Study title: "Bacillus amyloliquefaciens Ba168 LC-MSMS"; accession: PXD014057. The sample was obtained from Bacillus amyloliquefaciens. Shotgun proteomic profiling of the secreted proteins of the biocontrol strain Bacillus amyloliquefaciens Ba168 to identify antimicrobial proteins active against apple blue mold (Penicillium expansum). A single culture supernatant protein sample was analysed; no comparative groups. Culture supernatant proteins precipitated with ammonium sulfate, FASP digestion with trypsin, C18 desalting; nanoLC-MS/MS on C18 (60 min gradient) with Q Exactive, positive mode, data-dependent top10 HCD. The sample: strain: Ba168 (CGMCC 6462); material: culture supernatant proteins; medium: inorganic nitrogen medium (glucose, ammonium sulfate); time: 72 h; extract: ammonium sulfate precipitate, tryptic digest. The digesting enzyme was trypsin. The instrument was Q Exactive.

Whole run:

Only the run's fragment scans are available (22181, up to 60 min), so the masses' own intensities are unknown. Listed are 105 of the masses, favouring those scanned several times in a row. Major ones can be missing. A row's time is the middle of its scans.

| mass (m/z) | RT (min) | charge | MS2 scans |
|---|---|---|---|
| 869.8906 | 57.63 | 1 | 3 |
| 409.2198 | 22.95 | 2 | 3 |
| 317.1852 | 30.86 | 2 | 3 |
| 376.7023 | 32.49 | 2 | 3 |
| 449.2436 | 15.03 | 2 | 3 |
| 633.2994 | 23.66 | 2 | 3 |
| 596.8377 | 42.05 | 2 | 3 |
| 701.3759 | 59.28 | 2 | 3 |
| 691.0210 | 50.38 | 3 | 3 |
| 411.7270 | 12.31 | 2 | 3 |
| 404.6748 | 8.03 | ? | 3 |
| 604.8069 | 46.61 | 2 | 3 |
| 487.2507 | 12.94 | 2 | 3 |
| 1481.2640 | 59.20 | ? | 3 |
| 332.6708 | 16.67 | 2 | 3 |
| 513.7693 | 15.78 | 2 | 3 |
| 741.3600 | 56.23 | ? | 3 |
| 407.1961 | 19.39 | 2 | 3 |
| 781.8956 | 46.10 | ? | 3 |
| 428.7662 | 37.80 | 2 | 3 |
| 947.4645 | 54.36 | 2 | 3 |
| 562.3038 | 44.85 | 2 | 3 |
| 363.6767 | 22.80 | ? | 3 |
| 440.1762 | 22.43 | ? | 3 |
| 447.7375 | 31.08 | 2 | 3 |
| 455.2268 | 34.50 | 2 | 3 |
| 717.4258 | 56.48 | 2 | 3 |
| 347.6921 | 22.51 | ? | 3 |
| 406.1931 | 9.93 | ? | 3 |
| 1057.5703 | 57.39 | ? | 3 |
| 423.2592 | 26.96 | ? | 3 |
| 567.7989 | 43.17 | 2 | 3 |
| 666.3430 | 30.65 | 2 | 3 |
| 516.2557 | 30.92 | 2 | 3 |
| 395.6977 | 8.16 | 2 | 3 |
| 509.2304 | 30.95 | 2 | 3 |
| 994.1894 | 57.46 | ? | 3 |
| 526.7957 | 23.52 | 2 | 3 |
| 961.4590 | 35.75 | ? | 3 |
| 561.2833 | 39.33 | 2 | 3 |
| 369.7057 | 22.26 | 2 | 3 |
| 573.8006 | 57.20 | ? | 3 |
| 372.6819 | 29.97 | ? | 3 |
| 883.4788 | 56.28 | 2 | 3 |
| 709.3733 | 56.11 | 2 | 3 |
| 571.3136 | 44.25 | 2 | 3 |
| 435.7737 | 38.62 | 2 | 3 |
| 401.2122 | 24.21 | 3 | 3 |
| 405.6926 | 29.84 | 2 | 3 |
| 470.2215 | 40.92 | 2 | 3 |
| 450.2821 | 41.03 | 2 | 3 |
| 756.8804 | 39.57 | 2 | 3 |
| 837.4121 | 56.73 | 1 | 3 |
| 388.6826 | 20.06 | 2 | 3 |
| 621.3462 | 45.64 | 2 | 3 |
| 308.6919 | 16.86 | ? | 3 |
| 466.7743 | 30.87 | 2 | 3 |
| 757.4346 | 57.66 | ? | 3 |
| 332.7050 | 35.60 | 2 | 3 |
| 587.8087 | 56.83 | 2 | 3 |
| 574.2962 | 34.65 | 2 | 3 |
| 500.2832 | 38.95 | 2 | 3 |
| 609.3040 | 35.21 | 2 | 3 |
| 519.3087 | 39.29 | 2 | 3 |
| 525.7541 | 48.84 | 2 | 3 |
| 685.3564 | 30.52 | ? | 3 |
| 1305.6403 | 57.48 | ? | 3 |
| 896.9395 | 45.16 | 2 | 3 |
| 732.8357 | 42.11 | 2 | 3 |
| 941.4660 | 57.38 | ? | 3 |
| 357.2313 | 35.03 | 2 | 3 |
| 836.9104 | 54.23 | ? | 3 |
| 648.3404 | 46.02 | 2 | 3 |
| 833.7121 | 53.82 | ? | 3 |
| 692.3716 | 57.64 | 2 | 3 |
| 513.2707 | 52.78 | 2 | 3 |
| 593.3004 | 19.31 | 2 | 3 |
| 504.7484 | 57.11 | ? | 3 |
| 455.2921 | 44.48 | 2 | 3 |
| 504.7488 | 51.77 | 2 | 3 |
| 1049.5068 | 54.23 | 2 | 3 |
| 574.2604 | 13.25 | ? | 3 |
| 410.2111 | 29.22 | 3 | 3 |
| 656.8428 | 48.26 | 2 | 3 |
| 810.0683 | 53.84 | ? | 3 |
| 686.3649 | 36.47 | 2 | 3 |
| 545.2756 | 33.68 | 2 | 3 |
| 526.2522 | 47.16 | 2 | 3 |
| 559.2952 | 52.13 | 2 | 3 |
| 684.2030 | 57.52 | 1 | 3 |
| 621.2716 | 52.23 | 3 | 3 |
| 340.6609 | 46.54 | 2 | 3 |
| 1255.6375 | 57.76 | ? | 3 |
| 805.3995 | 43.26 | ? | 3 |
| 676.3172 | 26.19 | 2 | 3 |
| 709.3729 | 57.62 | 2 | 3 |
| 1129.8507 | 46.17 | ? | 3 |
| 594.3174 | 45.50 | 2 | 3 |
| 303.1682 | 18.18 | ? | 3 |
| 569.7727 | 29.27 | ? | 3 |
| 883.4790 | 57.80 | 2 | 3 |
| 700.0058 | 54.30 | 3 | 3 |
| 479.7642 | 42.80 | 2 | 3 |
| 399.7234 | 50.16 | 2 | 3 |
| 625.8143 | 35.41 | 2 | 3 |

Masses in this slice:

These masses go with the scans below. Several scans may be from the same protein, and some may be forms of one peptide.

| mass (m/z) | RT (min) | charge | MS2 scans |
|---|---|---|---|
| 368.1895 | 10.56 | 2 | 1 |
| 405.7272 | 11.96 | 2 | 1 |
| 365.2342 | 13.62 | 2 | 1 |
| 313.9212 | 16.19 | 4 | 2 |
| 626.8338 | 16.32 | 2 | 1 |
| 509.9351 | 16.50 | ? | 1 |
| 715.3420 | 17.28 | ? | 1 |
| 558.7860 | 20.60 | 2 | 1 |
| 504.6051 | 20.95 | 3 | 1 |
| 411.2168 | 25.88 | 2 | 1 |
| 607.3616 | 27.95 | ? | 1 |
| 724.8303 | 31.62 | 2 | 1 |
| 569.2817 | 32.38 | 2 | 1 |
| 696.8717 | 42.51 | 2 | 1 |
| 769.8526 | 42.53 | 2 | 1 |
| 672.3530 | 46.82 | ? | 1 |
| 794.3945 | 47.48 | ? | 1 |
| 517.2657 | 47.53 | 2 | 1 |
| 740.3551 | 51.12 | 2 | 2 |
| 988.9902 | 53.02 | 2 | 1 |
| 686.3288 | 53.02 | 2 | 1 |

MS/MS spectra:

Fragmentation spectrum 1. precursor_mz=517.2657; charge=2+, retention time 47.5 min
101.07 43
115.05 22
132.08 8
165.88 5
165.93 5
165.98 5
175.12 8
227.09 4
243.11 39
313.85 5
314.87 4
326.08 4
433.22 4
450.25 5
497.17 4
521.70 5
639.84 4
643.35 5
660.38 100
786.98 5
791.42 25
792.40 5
Fragment annotation:
* 175.12 = y1 +R
* 450.25 = y3 +FQ
* 660.38 = y5 +PL
* 791.42 = y6 +M
* 115.05 = b2 +GG
* 243.11 = b3 +Q
* 433.22 = y3-NH3
* 643.35 = y5-NH3
* 101.07 = immonium Q
Leading candidate: GGQMPLFQR
Chance of being right: 99%

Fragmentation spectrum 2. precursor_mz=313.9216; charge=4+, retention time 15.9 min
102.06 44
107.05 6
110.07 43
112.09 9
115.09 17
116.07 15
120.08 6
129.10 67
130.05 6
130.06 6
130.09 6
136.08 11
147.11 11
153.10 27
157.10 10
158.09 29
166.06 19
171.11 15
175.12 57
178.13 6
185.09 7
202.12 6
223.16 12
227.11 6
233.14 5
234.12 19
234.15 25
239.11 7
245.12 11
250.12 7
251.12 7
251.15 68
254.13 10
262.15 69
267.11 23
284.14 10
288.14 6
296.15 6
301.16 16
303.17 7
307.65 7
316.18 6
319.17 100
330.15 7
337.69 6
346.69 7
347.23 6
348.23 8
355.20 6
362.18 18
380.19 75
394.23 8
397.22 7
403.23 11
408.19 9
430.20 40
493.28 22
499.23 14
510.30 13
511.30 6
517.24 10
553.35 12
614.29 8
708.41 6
Fragment annotation:
* 175.12 = y1 +R
* 262.15 = y2 +S
* 319.17 = y3 +G
* 251.15 = b2 +LH
* 380.19 = b3 +E
* 493.28 = b4 +L
* 403.23 = b7++ +KPS
* 158.09 = y1-NH3
* 245.12 = y2-NH3
* 301.16 = y3-H2O
* 430.20 = y4-H2O
* 517.24 = y5-H2O
* 614.29 = y6-H2O
* 307.65 = y6-H2O++
* 362.18 = b3-H2O
* 394.23 = b7-H2O++
* 223.16 = a2
* 157.10 = int. PS-CO
* 185.09 = int. PS
* 239.11 = int. HE-CO
* 267.11 = int. HE
* 102.06 = immonium E
* 110.07 = immonium H
* 112.09 = immonium R-NH3
Leading candidate: LHELKPSEGSR
Chance of being right: 99%

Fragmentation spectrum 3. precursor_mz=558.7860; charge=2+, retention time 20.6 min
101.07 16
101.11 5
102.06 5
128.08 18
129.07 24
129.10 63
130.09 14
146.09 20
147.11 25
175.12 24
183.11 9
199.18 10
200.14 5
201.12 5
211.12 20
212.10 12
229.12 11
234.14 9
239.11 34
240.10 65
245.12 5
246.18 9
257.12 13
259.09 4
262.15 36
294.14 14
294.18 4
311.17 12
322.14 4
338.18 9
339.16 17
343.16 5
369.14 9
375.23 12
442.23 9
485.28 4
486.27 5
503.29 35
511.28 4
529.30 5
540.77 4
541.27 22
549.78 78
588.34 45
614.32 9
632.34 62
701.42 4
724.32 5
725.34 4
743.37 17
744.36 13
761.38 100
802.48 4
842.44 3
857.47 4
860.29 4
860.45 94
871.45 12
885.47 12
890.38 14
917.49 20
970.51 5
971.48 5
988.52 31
Fragment annotation:
* 175.12 = y1 +R
* 262.15 = y2 +S
* 375.23 = y3 +I
* 503.29 = y4 +Q
* 632.34 = y5 +E
* 761.38 = y6 +E
* 860.45 = y7 +V
* 257.12 = b2 +QQ
* 245.12 = y2-NH3
* 485.28 = y4-H2O
* 486.27 = y4-NH3
* 614.32 = y5-H2O
* 743.37 = y6-H2O
* 842.44 = y7-H2O
* 971.48 = y8-NH3
* 239.11 = b2-H2O
* 240.10 = b2-NH3
* 338.18 = b3-H2O
* 339.16 = b3-NH3
* 724.32 = b6-H2O
* 101.07 = a1
* 549.78 = precursor-H2O++
* 183.11 = int. IS-H2O
* 201.12 = int. IS
* 229.12 = int. VE
* 259.09 = int. EE
* 102.06 = immonium E
Leading candidate: QQVEEQISR
Chance of being right: 99%
Likely also present: KADTLPSSAVK, charge 2, m/z 558.82; its peaks: y1 147.11, b2 200.14, y2 246.18, b5 529.30, y6 588.34, y7 701.42, y9 917.49

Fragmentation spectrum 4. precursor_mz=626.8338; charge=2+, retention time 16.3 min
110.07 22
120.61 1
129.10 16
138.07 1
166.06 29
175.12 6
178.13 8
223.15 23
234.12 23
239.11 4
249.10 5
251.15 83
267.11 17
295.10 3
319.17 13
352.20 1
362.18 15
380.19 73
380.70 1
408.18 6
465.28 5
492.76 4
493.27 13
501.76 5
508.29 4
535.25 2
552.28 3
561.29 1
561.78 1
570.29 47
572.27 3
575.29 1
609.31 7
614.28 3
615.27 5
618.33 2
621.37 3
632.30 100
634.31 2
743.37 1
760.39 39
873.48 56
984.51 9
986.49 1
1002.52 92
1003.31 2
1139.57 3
Same neutral mass as scan 2, at another charge and at about the same time. The peaks in common include that scan's b2, b3, b4, y1 and y3.
Fragment annotation:
* 175.12 = y1 +R
* 319.17 = y3 +GS
* 535.25 = y5 +SE
* 632.30 = y6 +P
* 760.39 = y7 +K
* 380.70 = y7++
* 873.48 = y8 +L
* 1002.52 = y9 +E
* 501.76 = y9++
* 1139.57 = y10 +H
* 570.29 = y10++
* 251.15 = b2 +LH
* 380.19 = b3 +E
* 493.27 = b4 +L
* 621.37 = b5 +K
* 614.28 = y6-H2O
* 615.27 = y6-NH3
* 743.37 = y7-NH3
* 984.51 = y9-H2O
* 492.76 = y9-H2O++
* 561.29 = y10-H2O++
* 561.78 = y10-NH3++
* 362.18 = b3-H2O
* 223.15 = a2
* 352.20 = a3
* 465.28 = a4
* 239.11 = int. HE-CO
* 249.10 = int. HE-H2O
* 267.11 = int. HE
* 508.29 = int. HELK
* 110.07 = immonium H
Leading candidate: LHELKPSEGSR
Chance of being right: 99%

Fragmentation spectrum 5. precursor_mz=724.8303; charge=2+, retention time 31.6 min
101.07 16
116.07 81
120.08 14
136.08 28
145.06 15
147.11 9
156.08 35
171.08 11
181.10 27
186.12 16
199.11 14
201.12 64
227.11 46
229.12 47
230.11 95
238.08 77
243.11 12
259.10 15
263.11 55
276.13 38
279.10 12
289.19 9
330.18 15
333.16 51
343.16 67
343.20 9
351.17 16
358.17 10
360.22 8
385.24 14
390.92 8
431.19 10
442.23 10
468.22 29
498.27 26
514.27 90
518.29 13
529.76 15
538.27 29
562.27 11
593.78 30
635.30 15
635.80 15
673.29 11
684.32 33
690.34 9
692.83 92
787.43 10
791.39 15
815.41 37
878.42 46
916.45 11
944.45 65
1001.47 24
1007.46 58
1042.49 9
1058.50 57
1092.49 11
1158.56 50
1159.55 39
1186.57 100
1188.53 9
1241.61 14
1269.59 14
Fragment annotation:
* 116.07 = y1 +P
* 263.11 = y2 +M[Oxidation]
* 145.06 = b2 +SG
* 259.10 = b4 +GG
* 358.17 = b5 +V
* 514.27 = b6 +R
* 815.41 = b9 +PGF
* 944.45 = b10 +E
* 1001.47 = b11 +G
* 1058.50 = b12 +G
* 529.76 = b12++
* 1186.57 = b13 +Q
* 593.78 = b13++
* 199.11 = y2-CH4SO
* 1269.59 = b14-CH4SO
* 330.18 = a5
* 1158.56 = a13
* 692.83 = precursor-CH4SO++
* 243.11 = int. GGQ
* 431.19 = int. PGFE
* 101.07 = immonium Q
* 120.08 = immonium F
Leading candidate: SGGGVRPGFEGGQM[Oxidation]P
Chance of being right: 98%

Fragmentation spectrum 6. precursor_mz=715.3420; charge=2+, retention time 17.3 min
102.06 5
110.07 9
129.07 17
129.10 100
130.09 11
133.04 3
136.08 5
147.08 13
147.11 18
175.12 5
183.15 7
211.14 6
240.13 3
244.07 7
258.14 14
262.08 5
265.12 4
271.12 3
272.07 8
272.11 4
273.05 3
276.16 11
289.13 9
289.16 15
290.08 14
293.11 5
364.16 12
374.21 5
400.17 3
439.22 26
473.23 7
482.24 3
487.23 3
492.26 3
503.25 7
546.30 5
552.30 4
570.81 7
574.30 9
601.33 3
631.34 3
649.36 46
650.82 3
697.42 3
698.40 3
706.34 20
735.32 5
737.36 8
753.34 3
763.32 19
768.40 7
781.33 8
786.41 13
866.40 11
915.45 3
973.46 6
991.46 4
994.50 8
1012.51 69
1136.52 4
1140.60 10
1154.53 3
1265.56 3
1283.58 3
Fragment annotation:
* 147.11 = y1 +K
* 276.16 = y2 +E
* 439.22 = y3 +Y
* 552.30 = y4 +I
* 649.36 = y5 +P
* 786.41 = y6 +H
* 915.45 = y7 +E
* 1012.51 = y8 +P
* 1140.60 = y9 +K
* 570.81 = y9++
* 650.82 = y10++ +C[Carbamidomethyl]
* 290.08 = b2 +EC[Carbamidomethyl]
* 781.33 = b6
* 991.46 = b8 +PI
* 1154.53 = b9 +Y
* 1283.58 = b10 +E
* 129.10 = y1-H2O
* 130.09 = y1-NH3
* 258.14 = y2-H2O
* 631.34 = y5-H2O
* 768.40 = y6-H2O
* 994.50 = y8-H2O
* 272.07 = b2-H2O
* 400.17 = b3-H2O
* 763.32 = b6-H2O
* 973.46 = b8-H2O
* 487.23 = b8-H2O++
* 1136.52 = b9-H2O
* 1265.56 = b10-H2O
* 102.06 = a1
* 262.08 = a2
* 753.34 = a6
* 706.34 = precursor-H2O++
* 183.15 = int. PI-CO
* 211.14 = int. PI
* 265.12 = int. YE-CO
* 289.13 = int. C[Carbamidomethyl]K
* 293.11 = int. YE
* 364.16 = int. PEH
* 374.21 = int. PIY
* 492.26 = int. KPEH
* 503.25 = int. PIYE
* 574.30 = int. PEHPI
* 737.36 = int. PEHPIY
* 110.07 = immonium H
* 133.04 = immonium C(cam)
* 136.08 = immonium Y
Leading candidate: EC[Carbamidomethyl]KPEHPIYEK
Chance of being right: 99%

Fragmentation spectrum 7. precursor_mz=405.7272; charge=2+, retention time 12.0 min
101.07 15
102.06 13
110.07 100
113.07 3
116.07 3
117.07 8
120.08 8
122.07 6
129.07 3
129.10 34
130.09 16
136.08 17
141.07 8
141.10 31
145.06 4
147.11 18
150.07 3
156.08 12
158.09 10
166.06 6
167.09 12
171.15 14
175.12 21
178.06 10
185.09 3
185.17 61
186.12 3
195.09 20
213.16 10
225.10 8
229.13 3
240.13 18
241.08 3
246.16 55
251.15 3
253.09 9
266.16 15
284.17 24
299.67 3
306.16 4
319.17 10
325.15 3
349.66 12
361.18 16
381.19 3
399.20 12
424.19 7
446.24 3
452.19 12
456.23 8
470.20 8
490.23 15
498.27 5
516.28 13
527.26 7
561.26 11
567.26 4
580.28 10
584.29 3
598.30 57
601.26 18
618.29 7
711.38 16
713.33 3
Fragment annotation:
* 147.11 = y1 +K
* 284.17 = y2 +H
* 399.20 = y3 +D
* 527.26 = y4 +Q
* 598.30 = y5 +A
* 711.38 = y6 +I
* 213.16 = b2 +VI
* 129.10 = y1-H2O
* 130.09 = y1-NH3
* 266.16 = y2-H2O
* 580.28 = y5-H2O
* 185.17 = a2
* 452.19 = int. AQDH
* 101.07 = immonium Q
* 110.07 = immonium H
Leading candidate: VIAQDHK
Chance of being right: 99%

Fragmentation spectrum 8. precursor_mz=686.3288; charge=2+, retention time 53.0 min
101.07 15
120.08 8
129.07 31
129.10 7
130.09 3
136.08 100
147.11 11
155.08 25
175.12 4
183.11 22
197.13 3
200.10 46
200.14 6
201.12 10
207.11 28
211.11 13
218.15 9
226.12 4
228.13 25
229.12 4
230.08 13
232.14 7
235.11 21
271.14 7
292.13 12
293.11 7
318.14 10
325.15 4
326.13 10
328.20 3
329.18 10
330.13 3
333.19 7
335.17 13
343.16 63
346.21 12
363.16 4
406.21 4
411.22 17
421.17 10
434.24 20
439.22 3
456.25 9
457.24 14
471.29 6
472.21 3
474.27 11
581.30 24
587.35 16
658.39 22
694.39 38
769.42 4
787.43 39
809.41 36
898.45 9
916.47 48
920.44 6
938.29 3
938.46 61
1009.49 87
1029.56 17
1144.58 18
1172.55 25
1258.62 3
Fragment annotation:
* 175.12 = y1 +R
* 232.14 = y2 +G
* 333.19 = y3 +T
* 434.24 = y4 +T
* 581.30 = y5 +F
* 694.39 = y6 +L
* 809.41 = y7 +D
* 938.46 = y8 +E
* 1009.49 = y9 +A
* 1172.55 = y10 +Y
* 129.07 = b2 +GA
* 200.10 = b3 +A
* 363.16 = b4 +Y
* 920.44 = y8-H2O
* 101.07 = a2
* 335.17 = a4
* 201.12 = int. DL-CO
* 207.11 = int. AY-CO
* 229.12 = int. DL
* 235.11 = int. AY
* 120.08 = immonium F
* 136.08 = immonium Y
Leading candidate: GAAYAEDLFTTGR
Chance of being right: 99%

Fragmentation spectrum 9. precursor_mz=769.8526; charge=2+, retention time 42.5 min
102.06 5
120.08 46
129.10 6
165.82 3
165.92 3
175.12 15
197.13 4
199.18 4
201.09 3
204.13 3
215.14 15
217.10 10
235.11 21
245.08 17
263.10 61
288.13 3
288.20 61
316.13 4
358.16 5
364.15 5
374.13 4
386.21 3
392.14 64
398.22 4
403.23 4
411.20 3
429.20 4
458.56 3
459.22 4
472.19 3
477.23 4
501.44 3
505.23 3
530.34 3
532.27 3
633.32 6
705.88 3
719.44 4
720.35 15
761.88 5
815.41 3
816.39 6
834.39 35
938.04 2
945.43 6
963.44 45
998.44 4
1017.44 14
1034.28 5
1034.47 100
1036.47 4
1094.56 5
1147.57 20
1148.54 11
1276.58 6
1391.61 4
Fragment annotation:
* 175.12 = y1 +R
* 288.20 = y2 +I
* 403.23 = y3 +D
* 532.27 = y4 +E
* 633.32 = y5 +T
* 720.35 = y6 +S
* 834.39 = y7 +N
* 963.44 = y8 +E
* 1034.47 = y9 +A
* 1147.57 = y10 +I
* 1276.58 = y11 +E
* 263.10 = b2 +FD
* 392.14 = b3 +E
* 505.23 = b4 +I
* 386.21 = y3-NH3
* 816.39 = y7-H2O
* 945.43 = y8-H2O
* 1017.44 = y9-NH3
* 374.13 = b3-H2O
* 235.11 = a2
* 364.15 = a3
* 477.23 = a4
* 201.09 = int. AE
* 245.08 = int. DE
* 358.16 = int. DEI
* 429.20 = int. DEIA
* 102.06 = immonium E
* 120.08 = immonium F
Leading candidate: FDEIAENSTEDIR
Chance of being right: 99%

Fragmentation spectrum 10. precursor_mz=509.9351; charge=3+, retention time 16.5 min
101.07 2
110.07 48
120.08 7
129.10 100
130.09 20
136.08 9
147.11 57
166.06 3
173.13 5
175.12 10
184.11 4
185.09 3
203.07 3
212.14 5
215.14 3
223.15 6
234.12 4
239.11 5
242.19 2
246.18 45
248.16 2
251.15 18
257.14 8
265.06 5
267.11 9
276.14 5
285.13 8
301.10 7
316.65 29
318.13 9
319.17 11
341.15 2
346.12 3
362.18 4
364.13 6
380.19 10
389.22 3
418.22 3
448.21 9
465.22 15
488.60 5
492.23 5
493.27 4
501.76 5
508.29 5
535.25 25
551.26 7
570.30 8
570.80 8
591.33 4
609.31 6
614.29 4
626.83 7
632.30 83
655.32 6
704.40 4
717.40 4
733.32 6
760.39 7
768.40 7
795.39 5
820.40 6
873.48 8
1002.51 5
Relative to scan 2, this peptide measures about 275.13 Da heavier. The peaks in common include that scan's y1 and y3. Moved by the same mass: that scan's b3 to 655.32 (b5 here), b4 to 768.40 (b6 here).
Fragment annotation:
* 175.12 = y1 +R
* 319.17 = y3 +GS
* 448.21 = y4 +E
* 535.25 = y5 +S
* 632.30 = y6 +P
* 316.65 = y6++
* 760.39 = y7 +K
* 873.48 = y8 +L
* 1002.51 = y9 +E
* 501.76 = y9++
* 570.30 = y10++ +H
* 626.83 = y11++ +L
* 418.22 = y11+++
* 276.14 = b2 +M[Oxidation]K
* 389.22 = b3 +L
* 655.32 = b5 +HE
* 768.40 = b6 +L
* 614.29 = y6-H2O
* 212.14 = b2-CH4SO
* 704.40 = b6-CH4SO
* 488.60 = precursor-CH4SO+++
* 362.18 = int. LHE-H2O
* 380.19 = int. LHE
* 493.27 = int. LHEL
* 508.29 = int. KLHE
* 110.07 = immonium H
* 570.80 = y10++ 13C
Leading candidate: M[Oxidation]KLHELKPSEGSR
Chance of being right: 99%

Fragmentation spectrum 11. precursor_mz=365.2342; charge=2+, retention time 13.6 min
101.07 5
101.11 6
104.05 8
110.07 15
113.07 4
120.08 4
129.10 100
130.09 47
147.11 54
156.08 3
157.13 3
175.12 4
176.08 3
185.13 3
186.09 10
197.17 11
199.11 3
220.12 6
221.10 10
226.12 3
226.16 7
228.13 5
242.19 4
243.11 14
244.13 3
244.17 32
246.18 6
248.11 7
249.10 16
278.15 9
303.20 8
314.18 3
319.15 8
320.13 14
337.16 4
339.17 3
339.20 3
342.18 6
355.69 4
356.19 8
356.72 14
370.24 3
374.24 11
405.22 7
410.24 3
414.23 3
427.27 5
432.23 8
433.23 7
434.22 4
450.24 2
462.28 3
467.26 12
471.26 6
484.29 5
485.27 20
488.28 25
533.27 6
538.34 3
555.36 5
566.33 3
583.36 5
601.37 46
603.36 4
Fragment annotation:
* 147.11 = y1 +K
* 246.18 = y2 +V
* 303.20 = y3 +G
* 374.24 = y4 +A
* 488.28 = y5 +N
* 601.37 = y6 +L
* 242.19 = b2 +KL
* 427.27 = b4 +NA
* 484.29 = b5 +G
* 583.36 = b6 +V
* 129.10 = y1-H2O
* 130.09 = y1-NH3
* 471.26 = y5-NH3
* 339.20 = b3-NH3
* 410.24 = b4-NH3
* 467.26 = b5-NH3
* 566.33 = b6-NH3
* 101.11 = a1
* 555.36 = a6
* 356.72 = precursor-NH3++
* 228.13 = int. AGV
* 243.11 = int. NAG
* 342.18 = int. NAGV
* 356.19 = int. LNAG
Leading candidate: KLNAGVK
Chance of being right: 99%

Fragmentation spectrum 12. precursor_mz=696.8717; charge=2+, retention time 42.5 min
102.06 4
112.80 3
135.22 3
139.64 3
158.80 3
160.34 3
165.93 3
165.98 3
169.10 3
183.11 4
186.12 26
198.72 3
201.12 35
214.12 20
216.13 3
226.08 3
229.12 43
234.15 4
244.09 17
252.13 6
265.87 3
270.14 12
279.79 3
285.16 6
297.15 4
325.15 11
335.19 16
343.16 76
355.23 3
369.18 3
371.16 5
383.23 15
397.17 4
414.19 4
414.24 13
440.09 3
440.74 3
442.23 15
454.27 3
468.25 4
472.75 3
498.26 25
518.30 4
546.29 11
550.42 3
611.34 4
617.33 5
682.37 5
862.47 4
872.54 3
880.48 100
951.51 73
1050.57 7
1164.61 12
Fragment annotation:
* 234.15 = y2 +SK
* 335.19 = y3 +T
* 498.26 = y4 +Y
* 611.34 = y5 +L
* 682.37 = y6 +A
* 880.48 = y8 +PT
* 440.74 = y8++
* 951.51 = y9 +A
* 1050.57 = y10 +V
* 1164.61 = y11 +N
* 229.12 = b2 +VE
* 343.16 = b3 +N
* 442.23 = b4 +V
* 216.13 = y2-H2O
* 862.47 = y8-H2O
* 325.15 = b3-H2O
* 201.12 = a2
* 414.24 = a4
* 169.10 = int. AP
* 186.12 = int. NV-CO
* 214.12 = int. NV
* 226.08 = int. EN-H2O
* 244.09 = int. EN
* 252.13 = int. APT-H2O
* 270.14 = int. APT
* 285.16 = int. NVA
* 383.23 = int. PTAL
* 546.29 = int. PTALY
* 102.06 = immonium E
Leading candidate: VENVAPTALYTSK
Chance of being right: 99%

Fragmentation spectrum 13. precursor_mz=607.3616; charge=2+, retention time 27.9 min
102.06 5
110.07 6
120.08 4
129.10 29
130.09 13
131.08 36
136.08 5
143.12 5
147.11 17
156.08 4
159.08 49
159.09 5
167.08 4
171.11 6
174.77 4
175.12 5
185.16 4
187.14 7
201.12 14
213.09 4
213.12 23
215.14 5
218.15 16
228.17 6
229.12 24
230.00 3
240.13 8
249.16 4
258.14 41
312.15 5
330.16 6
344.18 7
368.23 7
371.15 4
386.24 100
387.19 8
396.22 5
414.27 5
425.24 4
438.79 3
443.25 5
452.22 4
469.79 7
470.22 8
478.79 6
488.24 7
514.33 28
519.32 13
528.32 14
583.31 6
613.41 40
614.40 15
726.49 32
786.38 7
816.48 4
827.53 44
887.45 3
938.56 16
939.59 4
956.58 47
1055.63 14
Fragment annotation:
* 147.11 = y1 +K
* 218.15 = y2 +A
* 386.24 = y4 +PA
* 514.33 = y5 +K
* 613.41 = y6 +V
* 726.49 = y7 +I
* 827.53 = y8 +T
* 414.27 = y8++
* 956.58 = y9 +E
* 478.79 = y9++
* 1055.63 = y10 +V
* 528.32 = y10++
* 159.08 = b2 +SA
* 258.14 = b3 +V
* 387.19 = b4 +E
* 488.24 = b5 +T
* 129.10 = y1-H2O
* 130.09 = y1-NH3
* 201.12 = y2-NH3
* 368.23 = y4-H2O
* 938.56 = y9-H2O
* 469.79 = y9-H2O++
* 519.32 = y10-H2O++
* 240.13 = b3-H2O
* 470.22 = b5-H2O
* 583.31 = b6-H2O
* 131.08 = a2
* 143.12 = int. AV-CO
* 171.11 = int. AV
* 187.14 = int. TI-CO
* 215.14 = int. TI
* 228.17 = int. VK
* 229.12 = int. VE
* 312.15 = int. VET-H2O
* 330.16 = int. VET
* 344.18 = int. ETI
* 443.25 = int. VETI
* 102.06 = immonium E
Leading candidate: SAVETIVKPAAK
Chance of being right: 99%

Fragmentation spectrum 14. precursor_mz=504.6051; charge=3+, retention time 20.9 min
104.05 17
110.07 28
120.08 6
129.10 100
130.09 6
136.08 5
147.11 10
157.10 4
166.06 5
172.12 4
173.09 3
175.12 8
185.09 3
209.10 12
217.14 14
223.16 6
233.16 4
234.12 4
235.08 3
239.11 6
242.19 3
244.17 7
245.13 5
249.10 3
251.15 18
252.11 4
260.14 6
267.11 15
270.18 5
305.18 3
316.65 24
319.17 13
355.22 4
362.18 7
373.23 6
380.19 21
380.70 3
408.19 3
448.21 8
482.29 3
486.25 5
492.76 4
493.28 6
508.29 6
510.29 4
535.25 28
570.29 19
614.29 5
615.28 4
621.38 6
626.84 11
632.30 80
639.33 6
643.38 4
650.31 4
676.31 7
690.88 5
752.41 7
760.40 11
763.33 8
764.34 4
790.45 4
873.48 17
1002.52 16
Compared with scan 10, this peptide measures about 15.99 Da lighter. The peaks in common include that scan's y5, y6, y6++, y7, y8, y9, y10++ and y11++. Moved by the same mass: that scan's b2 to 260.14, b3 to 373.23, b5 to 639.33, b6 to 752.41.
Fragment annotation:
* 175.12 = y1 +R
* 319.17 = y3 +GS
* 535.25 = y5 +SE
* 632.30 = y6 +P
* 316.65 = y6++
* 760.40 = y7 +K
* 380.70 = y7++
* 873.48 = y8 +L
* 1002.52 = y9 +E
* 570.29 = y10++ +H
* 626.84 = y11++ +L
* 690.88 = y12++ +K
* 260.14 = b2 +MK
* 373.23 = b3 +L
* 510.29 = b4 +H
* 639.33 = b5 +E
* 752.41 = b6 +L
* 614.29 = y6-H2O
* 615.28 = y6-NH3
* 492.76 = y9-H2O++
* 355.22 = b3-H2O
* 482.29 = a4
* 157.10 = int. PS-CO
* 185.09 = int. PS
* 223.16 = int. LH-CO
* 239.11 = int. HE-CO
* 242.19 = int. KL
* 249.10 = int. HE-H2O
* 251.15 = int. LH
* 267.11 = int. HE
* 362.18 = int. LHE-H2O
* 380.19 = int. LHE
* 493.28 = int. LHEL
* 508.29 = int. KLHE
* 104.05 = immonium M
* 110.07 = immonium H
Leading candidate: MKLHELKPSEGSR
Chance of being right: 99%

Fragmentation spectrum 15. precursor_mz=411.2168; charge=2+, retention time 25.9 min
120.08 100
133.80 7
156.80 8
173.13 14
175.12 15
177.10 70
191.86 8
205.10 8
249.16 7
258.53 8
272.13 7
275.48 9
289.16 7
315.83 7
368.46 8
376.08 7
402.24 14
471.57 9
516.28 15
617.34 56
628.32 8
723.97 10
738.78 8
Fragment annotation:
* 175.12 = y1 +R
* 289.16 = y2 +N
* 402.24 = y3 +I
* 516.28 = y4 +N
* 617.34 = y5 +T
* 205.10 = b2 +GF
* 272.13 = y2-NH3
* 177.10 = a2
* 120.08 = immonium F
Leading candidate: GFTNINR
Chance of being right: 99%

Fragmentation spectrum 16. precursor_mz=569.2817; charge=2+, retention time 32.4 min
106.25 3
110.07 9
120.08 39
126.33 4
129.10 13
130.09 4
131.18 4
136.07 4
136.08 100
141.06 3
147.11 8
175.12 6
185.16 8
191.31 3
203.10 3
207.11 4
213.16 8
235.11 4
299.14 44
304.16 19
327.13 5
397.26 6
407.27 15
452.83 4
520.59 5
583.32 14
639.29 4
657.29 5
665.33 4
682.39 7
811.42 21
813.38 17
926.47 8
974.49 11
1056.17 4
Fragment annotation:
* 147.11 = y1 +K
* 397.26 = y3 +HL
* 583.32 = y5 +GE
* 682.39 = y6 +V
* 811.42 = y7 +E
* 974.49 = y8 +Y
* 327.13 = b2 +YY
* 129.10 = y1-H2O
* 130.09 = y1-NH3
* 299.14 = a2
* 110.07 = immonium H
* 136.08 = immonium Y
Leading candidate: YYEVGEHLK
Chance of being right: 99%

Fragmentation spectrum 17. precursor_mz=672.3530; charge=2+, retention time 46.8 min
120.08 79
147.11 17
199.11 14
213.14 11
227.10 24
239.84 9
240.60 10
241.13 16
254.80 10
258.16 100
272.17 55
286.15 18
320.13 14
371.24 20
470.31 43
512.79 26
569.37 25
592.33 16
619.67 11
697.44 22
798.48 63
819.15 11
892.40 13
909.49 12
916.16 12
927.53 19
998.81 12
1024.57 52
Fragment annotation:
* 272.17 = y2 +PR
* 371.24 = y3 +V
* 470.31 = y4 +V
* 569.37 = y5 +V
* 697.44 = y6 +Q
* 798.48 = y7 +T
* 927.53 = y8 +E
* 1024.57 = y9 +P
* 512.79 = y9++
* 320.13 = b3 +FGD
* 199.11 = int. PE-CO
* 227.10 = int. PE
* 120.08 = immonium F
Leading candidate: FGDPETQVVVPR
Chance of being right: 99%

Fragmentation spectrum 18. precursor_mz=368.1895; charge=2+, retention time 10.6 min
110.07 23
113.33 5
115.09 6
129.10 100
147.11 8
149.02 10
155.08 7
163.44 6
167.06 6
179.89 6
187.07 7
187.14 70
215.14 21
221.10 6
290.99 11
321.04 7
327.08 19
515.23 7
Fragment annotation: none
Leading candidate: no confident match

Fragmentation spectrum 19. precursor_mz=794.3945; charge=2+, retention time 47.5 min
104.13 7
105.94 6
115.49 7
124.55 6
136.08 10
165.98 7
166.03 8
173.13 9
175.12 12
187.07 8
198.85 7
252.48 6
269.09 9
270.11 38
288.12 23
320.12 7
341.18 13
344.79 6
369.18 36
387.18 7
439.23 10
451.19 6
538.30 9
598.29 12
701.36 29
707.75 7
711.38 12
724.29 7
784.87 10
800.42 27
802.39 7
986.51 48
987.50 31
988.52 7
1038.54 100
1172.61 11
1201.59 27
Fragment annotation:
* 598.29 = y5
* 711.38 = y6 +I
* 1038.54 = y9 +PMV
* 1201.59 = y10 +Y
* 701.36 = y12++ +TV
* 187.07 = b2 +GE
* 288.12 = b3 +T
* 387.18 = b4 +V
* 270.11 = b3-H2O
* 369.18 = b4-H2O
* 136.08 = immonium Y
Leading candidate: GETVYPMVIAQDHK
Chance of being right: 90%

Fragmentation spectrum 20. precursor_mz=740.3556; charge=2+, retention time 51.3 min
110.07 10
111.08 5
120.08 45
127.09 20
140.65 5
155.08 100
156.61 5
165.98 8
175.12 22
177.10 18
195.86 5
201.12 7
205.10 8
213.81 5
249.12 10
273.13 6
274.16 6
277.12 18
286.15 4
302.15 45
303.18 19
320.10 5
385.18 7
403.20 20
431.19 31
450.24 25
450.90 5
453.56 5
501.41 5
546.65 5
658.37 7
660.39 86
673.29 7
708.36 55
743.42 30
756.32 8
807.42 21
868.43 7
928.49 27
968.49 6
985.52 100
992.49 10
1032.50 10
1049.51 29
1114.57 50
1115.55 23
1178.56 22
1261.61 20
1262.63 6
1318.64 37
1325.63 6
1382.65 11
Compared with scan 1, the neutral mass is about 446.18 Da heavier. Recurring here: that scan's y1, y3 and y5.
Fragment annotation:
* 175.12 = y1 +R
* 303.18 = y2 +Q
* 450.24 = y3 +F
* 660.39 = y5 +PL
* 807.42 = y6 +M[Oxidation]
* 992.49 = y8 +GQ
* 1049.51 = y9 +G
* 1178.56 = y10 +E
* 1325.63 = y11 +F
* 1382.65 = y12 +G
* 155.08 = b2 +PG
* 302.15 = b3 +F
* 431.19 = b4 +E
* 673.29 = b7 +GGQ
* 286.15 = y2-NH3
* 743.42 = y6-CH4SO
* 928.49 = y8-CH4SO
* 985.52 = y9-CH4SO
* 1032.50 = y9-NH3
* 127.09 = a2
* 274.16 = a3
* 403.20 = a4
* 708.36 = precursor-CH4SO++
* 177.10 = int. GF-CO
* 205.10 = int. GF
* 249.12 = int. FE-CO
* 277.12 = int. FE
* 120.08 = immonium F
Leading candidate: PGFEGGQM[Oxidation]PLFQR
Chance of being right: 99%

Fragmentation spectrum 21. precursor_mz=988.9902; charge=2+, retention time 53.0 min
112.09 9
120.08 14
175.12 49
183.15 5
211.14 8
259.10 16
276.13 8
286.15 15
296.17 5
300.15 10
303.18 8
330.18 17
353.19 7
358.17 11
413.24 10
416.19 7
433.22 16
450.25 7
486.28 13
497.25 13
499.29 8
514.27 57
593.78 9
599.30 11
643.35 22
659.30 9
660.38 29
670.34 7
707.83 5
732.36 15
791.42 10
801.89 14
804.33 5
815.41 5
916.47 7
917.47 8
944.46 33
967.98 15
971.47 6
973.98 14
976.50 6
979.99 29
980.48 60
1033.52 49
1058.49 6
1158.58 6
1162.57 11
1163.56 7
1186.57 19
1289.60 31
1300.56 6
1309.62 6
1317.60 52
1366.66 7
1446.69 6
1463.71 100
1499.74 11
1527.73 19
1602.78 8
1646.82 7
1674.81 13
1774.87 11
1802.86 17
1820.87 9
Relative to scan 1, this peptide measures about 943.45 Da heavier. Shared peaks include scan 1's y1, y3, y5 and y6. Shifted by that mass: scan 1's b2 to 1058.49 (b12 here), b3 to 1186.57 (b13 here).
Fragment annotation:
* 175.12 = y1 +R
* 303.18 = y2 +Q
* 450.25 = y3 +F
* 660.38 = y5 +PL
* 791.42 = y6 +M
* 976.50 = y8 +GQ
* 1033.52 = y9 +G
* 1162.57 = y10 +E
* 1366.66 = y12 +GF
* 1463.71 = y13 +P
* 732.36 = y13++
* 259.10 = b4
* 358.17 = b5 +V
* 514.27 = b6 +R
* 815.41 = b9 +PGF
* 944.46 = b10 +E
* 1058.49 = b12 +GG
* 1186.57 = b13 +Q
* 593.78 = b13++
* 1317.60 = b14 +M
* 659.30 = b14++
* 707.83 = b15++ +P
* 1527.73 = b16 +L
* 1674.81 = b17 +F
* 1802.86 = b18 +Q
* 286.15 = y2-NH3
* 433.22 = y3-NH3
* 643.35 = y5-NH3
* 1446.69 = y13-NH3
* 1602.78 = y14-NH3
* 801.89 = y14-NH3++
* 497.25 = b6-NH3
* 1300.56 = b14-NH3
* 330.18 = a5
* 486.28 = a6
* 916.47 = a10
* 1289.60 = a14
* 1499.74 = a16
* 1774.87 = a18
* 979.99 = precursor-H2O++
* 980.48 = precursor-NH3++
* 183.15 = int. PL-CO
* 211.14 = int. PL
* 276.13 = int. FQ
* 112.09 = immonium R-NH3
* 120.08 = immonium F
* 917.47 = a10 13C
Leading candidate: SGGGVRPGFEGGQMPLFQR
Chance of being right: 99%

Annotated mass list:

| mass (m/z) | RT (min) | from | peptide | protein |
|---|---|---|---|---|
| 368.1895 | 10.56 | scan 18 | unlabelled | - |
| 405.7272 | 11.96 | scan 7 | VIAQDHK | purD |
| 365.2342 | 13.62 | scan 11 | KLNAGVK | rplO |
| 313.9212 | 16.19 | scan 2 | LHELKPSEGSR | rplO |
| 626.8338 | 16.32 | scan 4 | LHELKPSEGSR | rplO |
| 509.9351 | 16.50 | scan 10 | M[Oxidation]KLHELKPSEGSR | rplO |
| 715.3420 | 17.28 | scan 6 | EC[Carbamidomethyl]KPEHPIYEK | tenA |
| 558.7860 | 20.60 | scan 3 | QQVEEQISR | tenA |
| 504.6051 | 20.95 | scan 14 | MKLHELKPSEGSR | rplO |
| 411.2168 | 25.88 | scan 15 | GFTNINR | rplO |
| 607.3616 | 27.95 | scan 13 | SAVETIVKPAAK | purD |
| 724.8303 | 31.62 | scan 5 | SGGGVRPGFEGGQM[Oxidation]P | rplO |
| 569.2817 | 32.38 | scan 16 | YYEVGEHLK | tenA |
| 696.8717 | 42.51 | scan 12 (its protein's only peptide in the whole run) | VENVAPTALYTSK | DUF2188 domain-containing protein (A0AAP7N6J6) (rests on one peptide) |
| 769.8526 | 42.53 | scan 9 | FDEIAENSTEDIR | tenA |
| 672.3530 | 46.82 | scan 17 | FGDPETQVVVPR | purD |
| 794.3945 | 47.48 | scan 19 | GETVYPMVIAQDHK | purD |
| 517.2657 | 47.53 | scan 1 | GGQMPLFQR | rplO |
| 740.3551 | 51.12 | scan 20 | PGFEGGQM[Oxidation]PLFQR | rplO |
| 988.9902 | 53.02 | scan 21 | SGGGVRPGFEGGQMPLFQR | rplO |
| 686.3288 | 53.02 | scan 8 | GAAYAEDLFTTGR | tenA |

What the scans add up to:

- Scans 1, 2, 4, 5, 10, 11, 14, 15, 20 and 21: 8 peptides of Large ribosomal subunit protein uL15 (rplO, A0A9Q5JNQ1). These scans cover residues 1-13, 42-60, 65-71 and 104-110 of its 146 residues.
- Scans 3, 6, 8, 9 and 16: 5 peptides of Aminopyrimidine aminohydrolase (tenA, A0AAP3YEJ8). These scans cover residues 58-70, 139-158 and 170-191 of its 235 residues.
- Scans 7, 13, 17 and 19: 4 peptides of Phosphoribosylamine--glycine ligase (purD, D4PBI2). These scans cover residues 201-214, 244-255 and 288-299 of its 422 residues.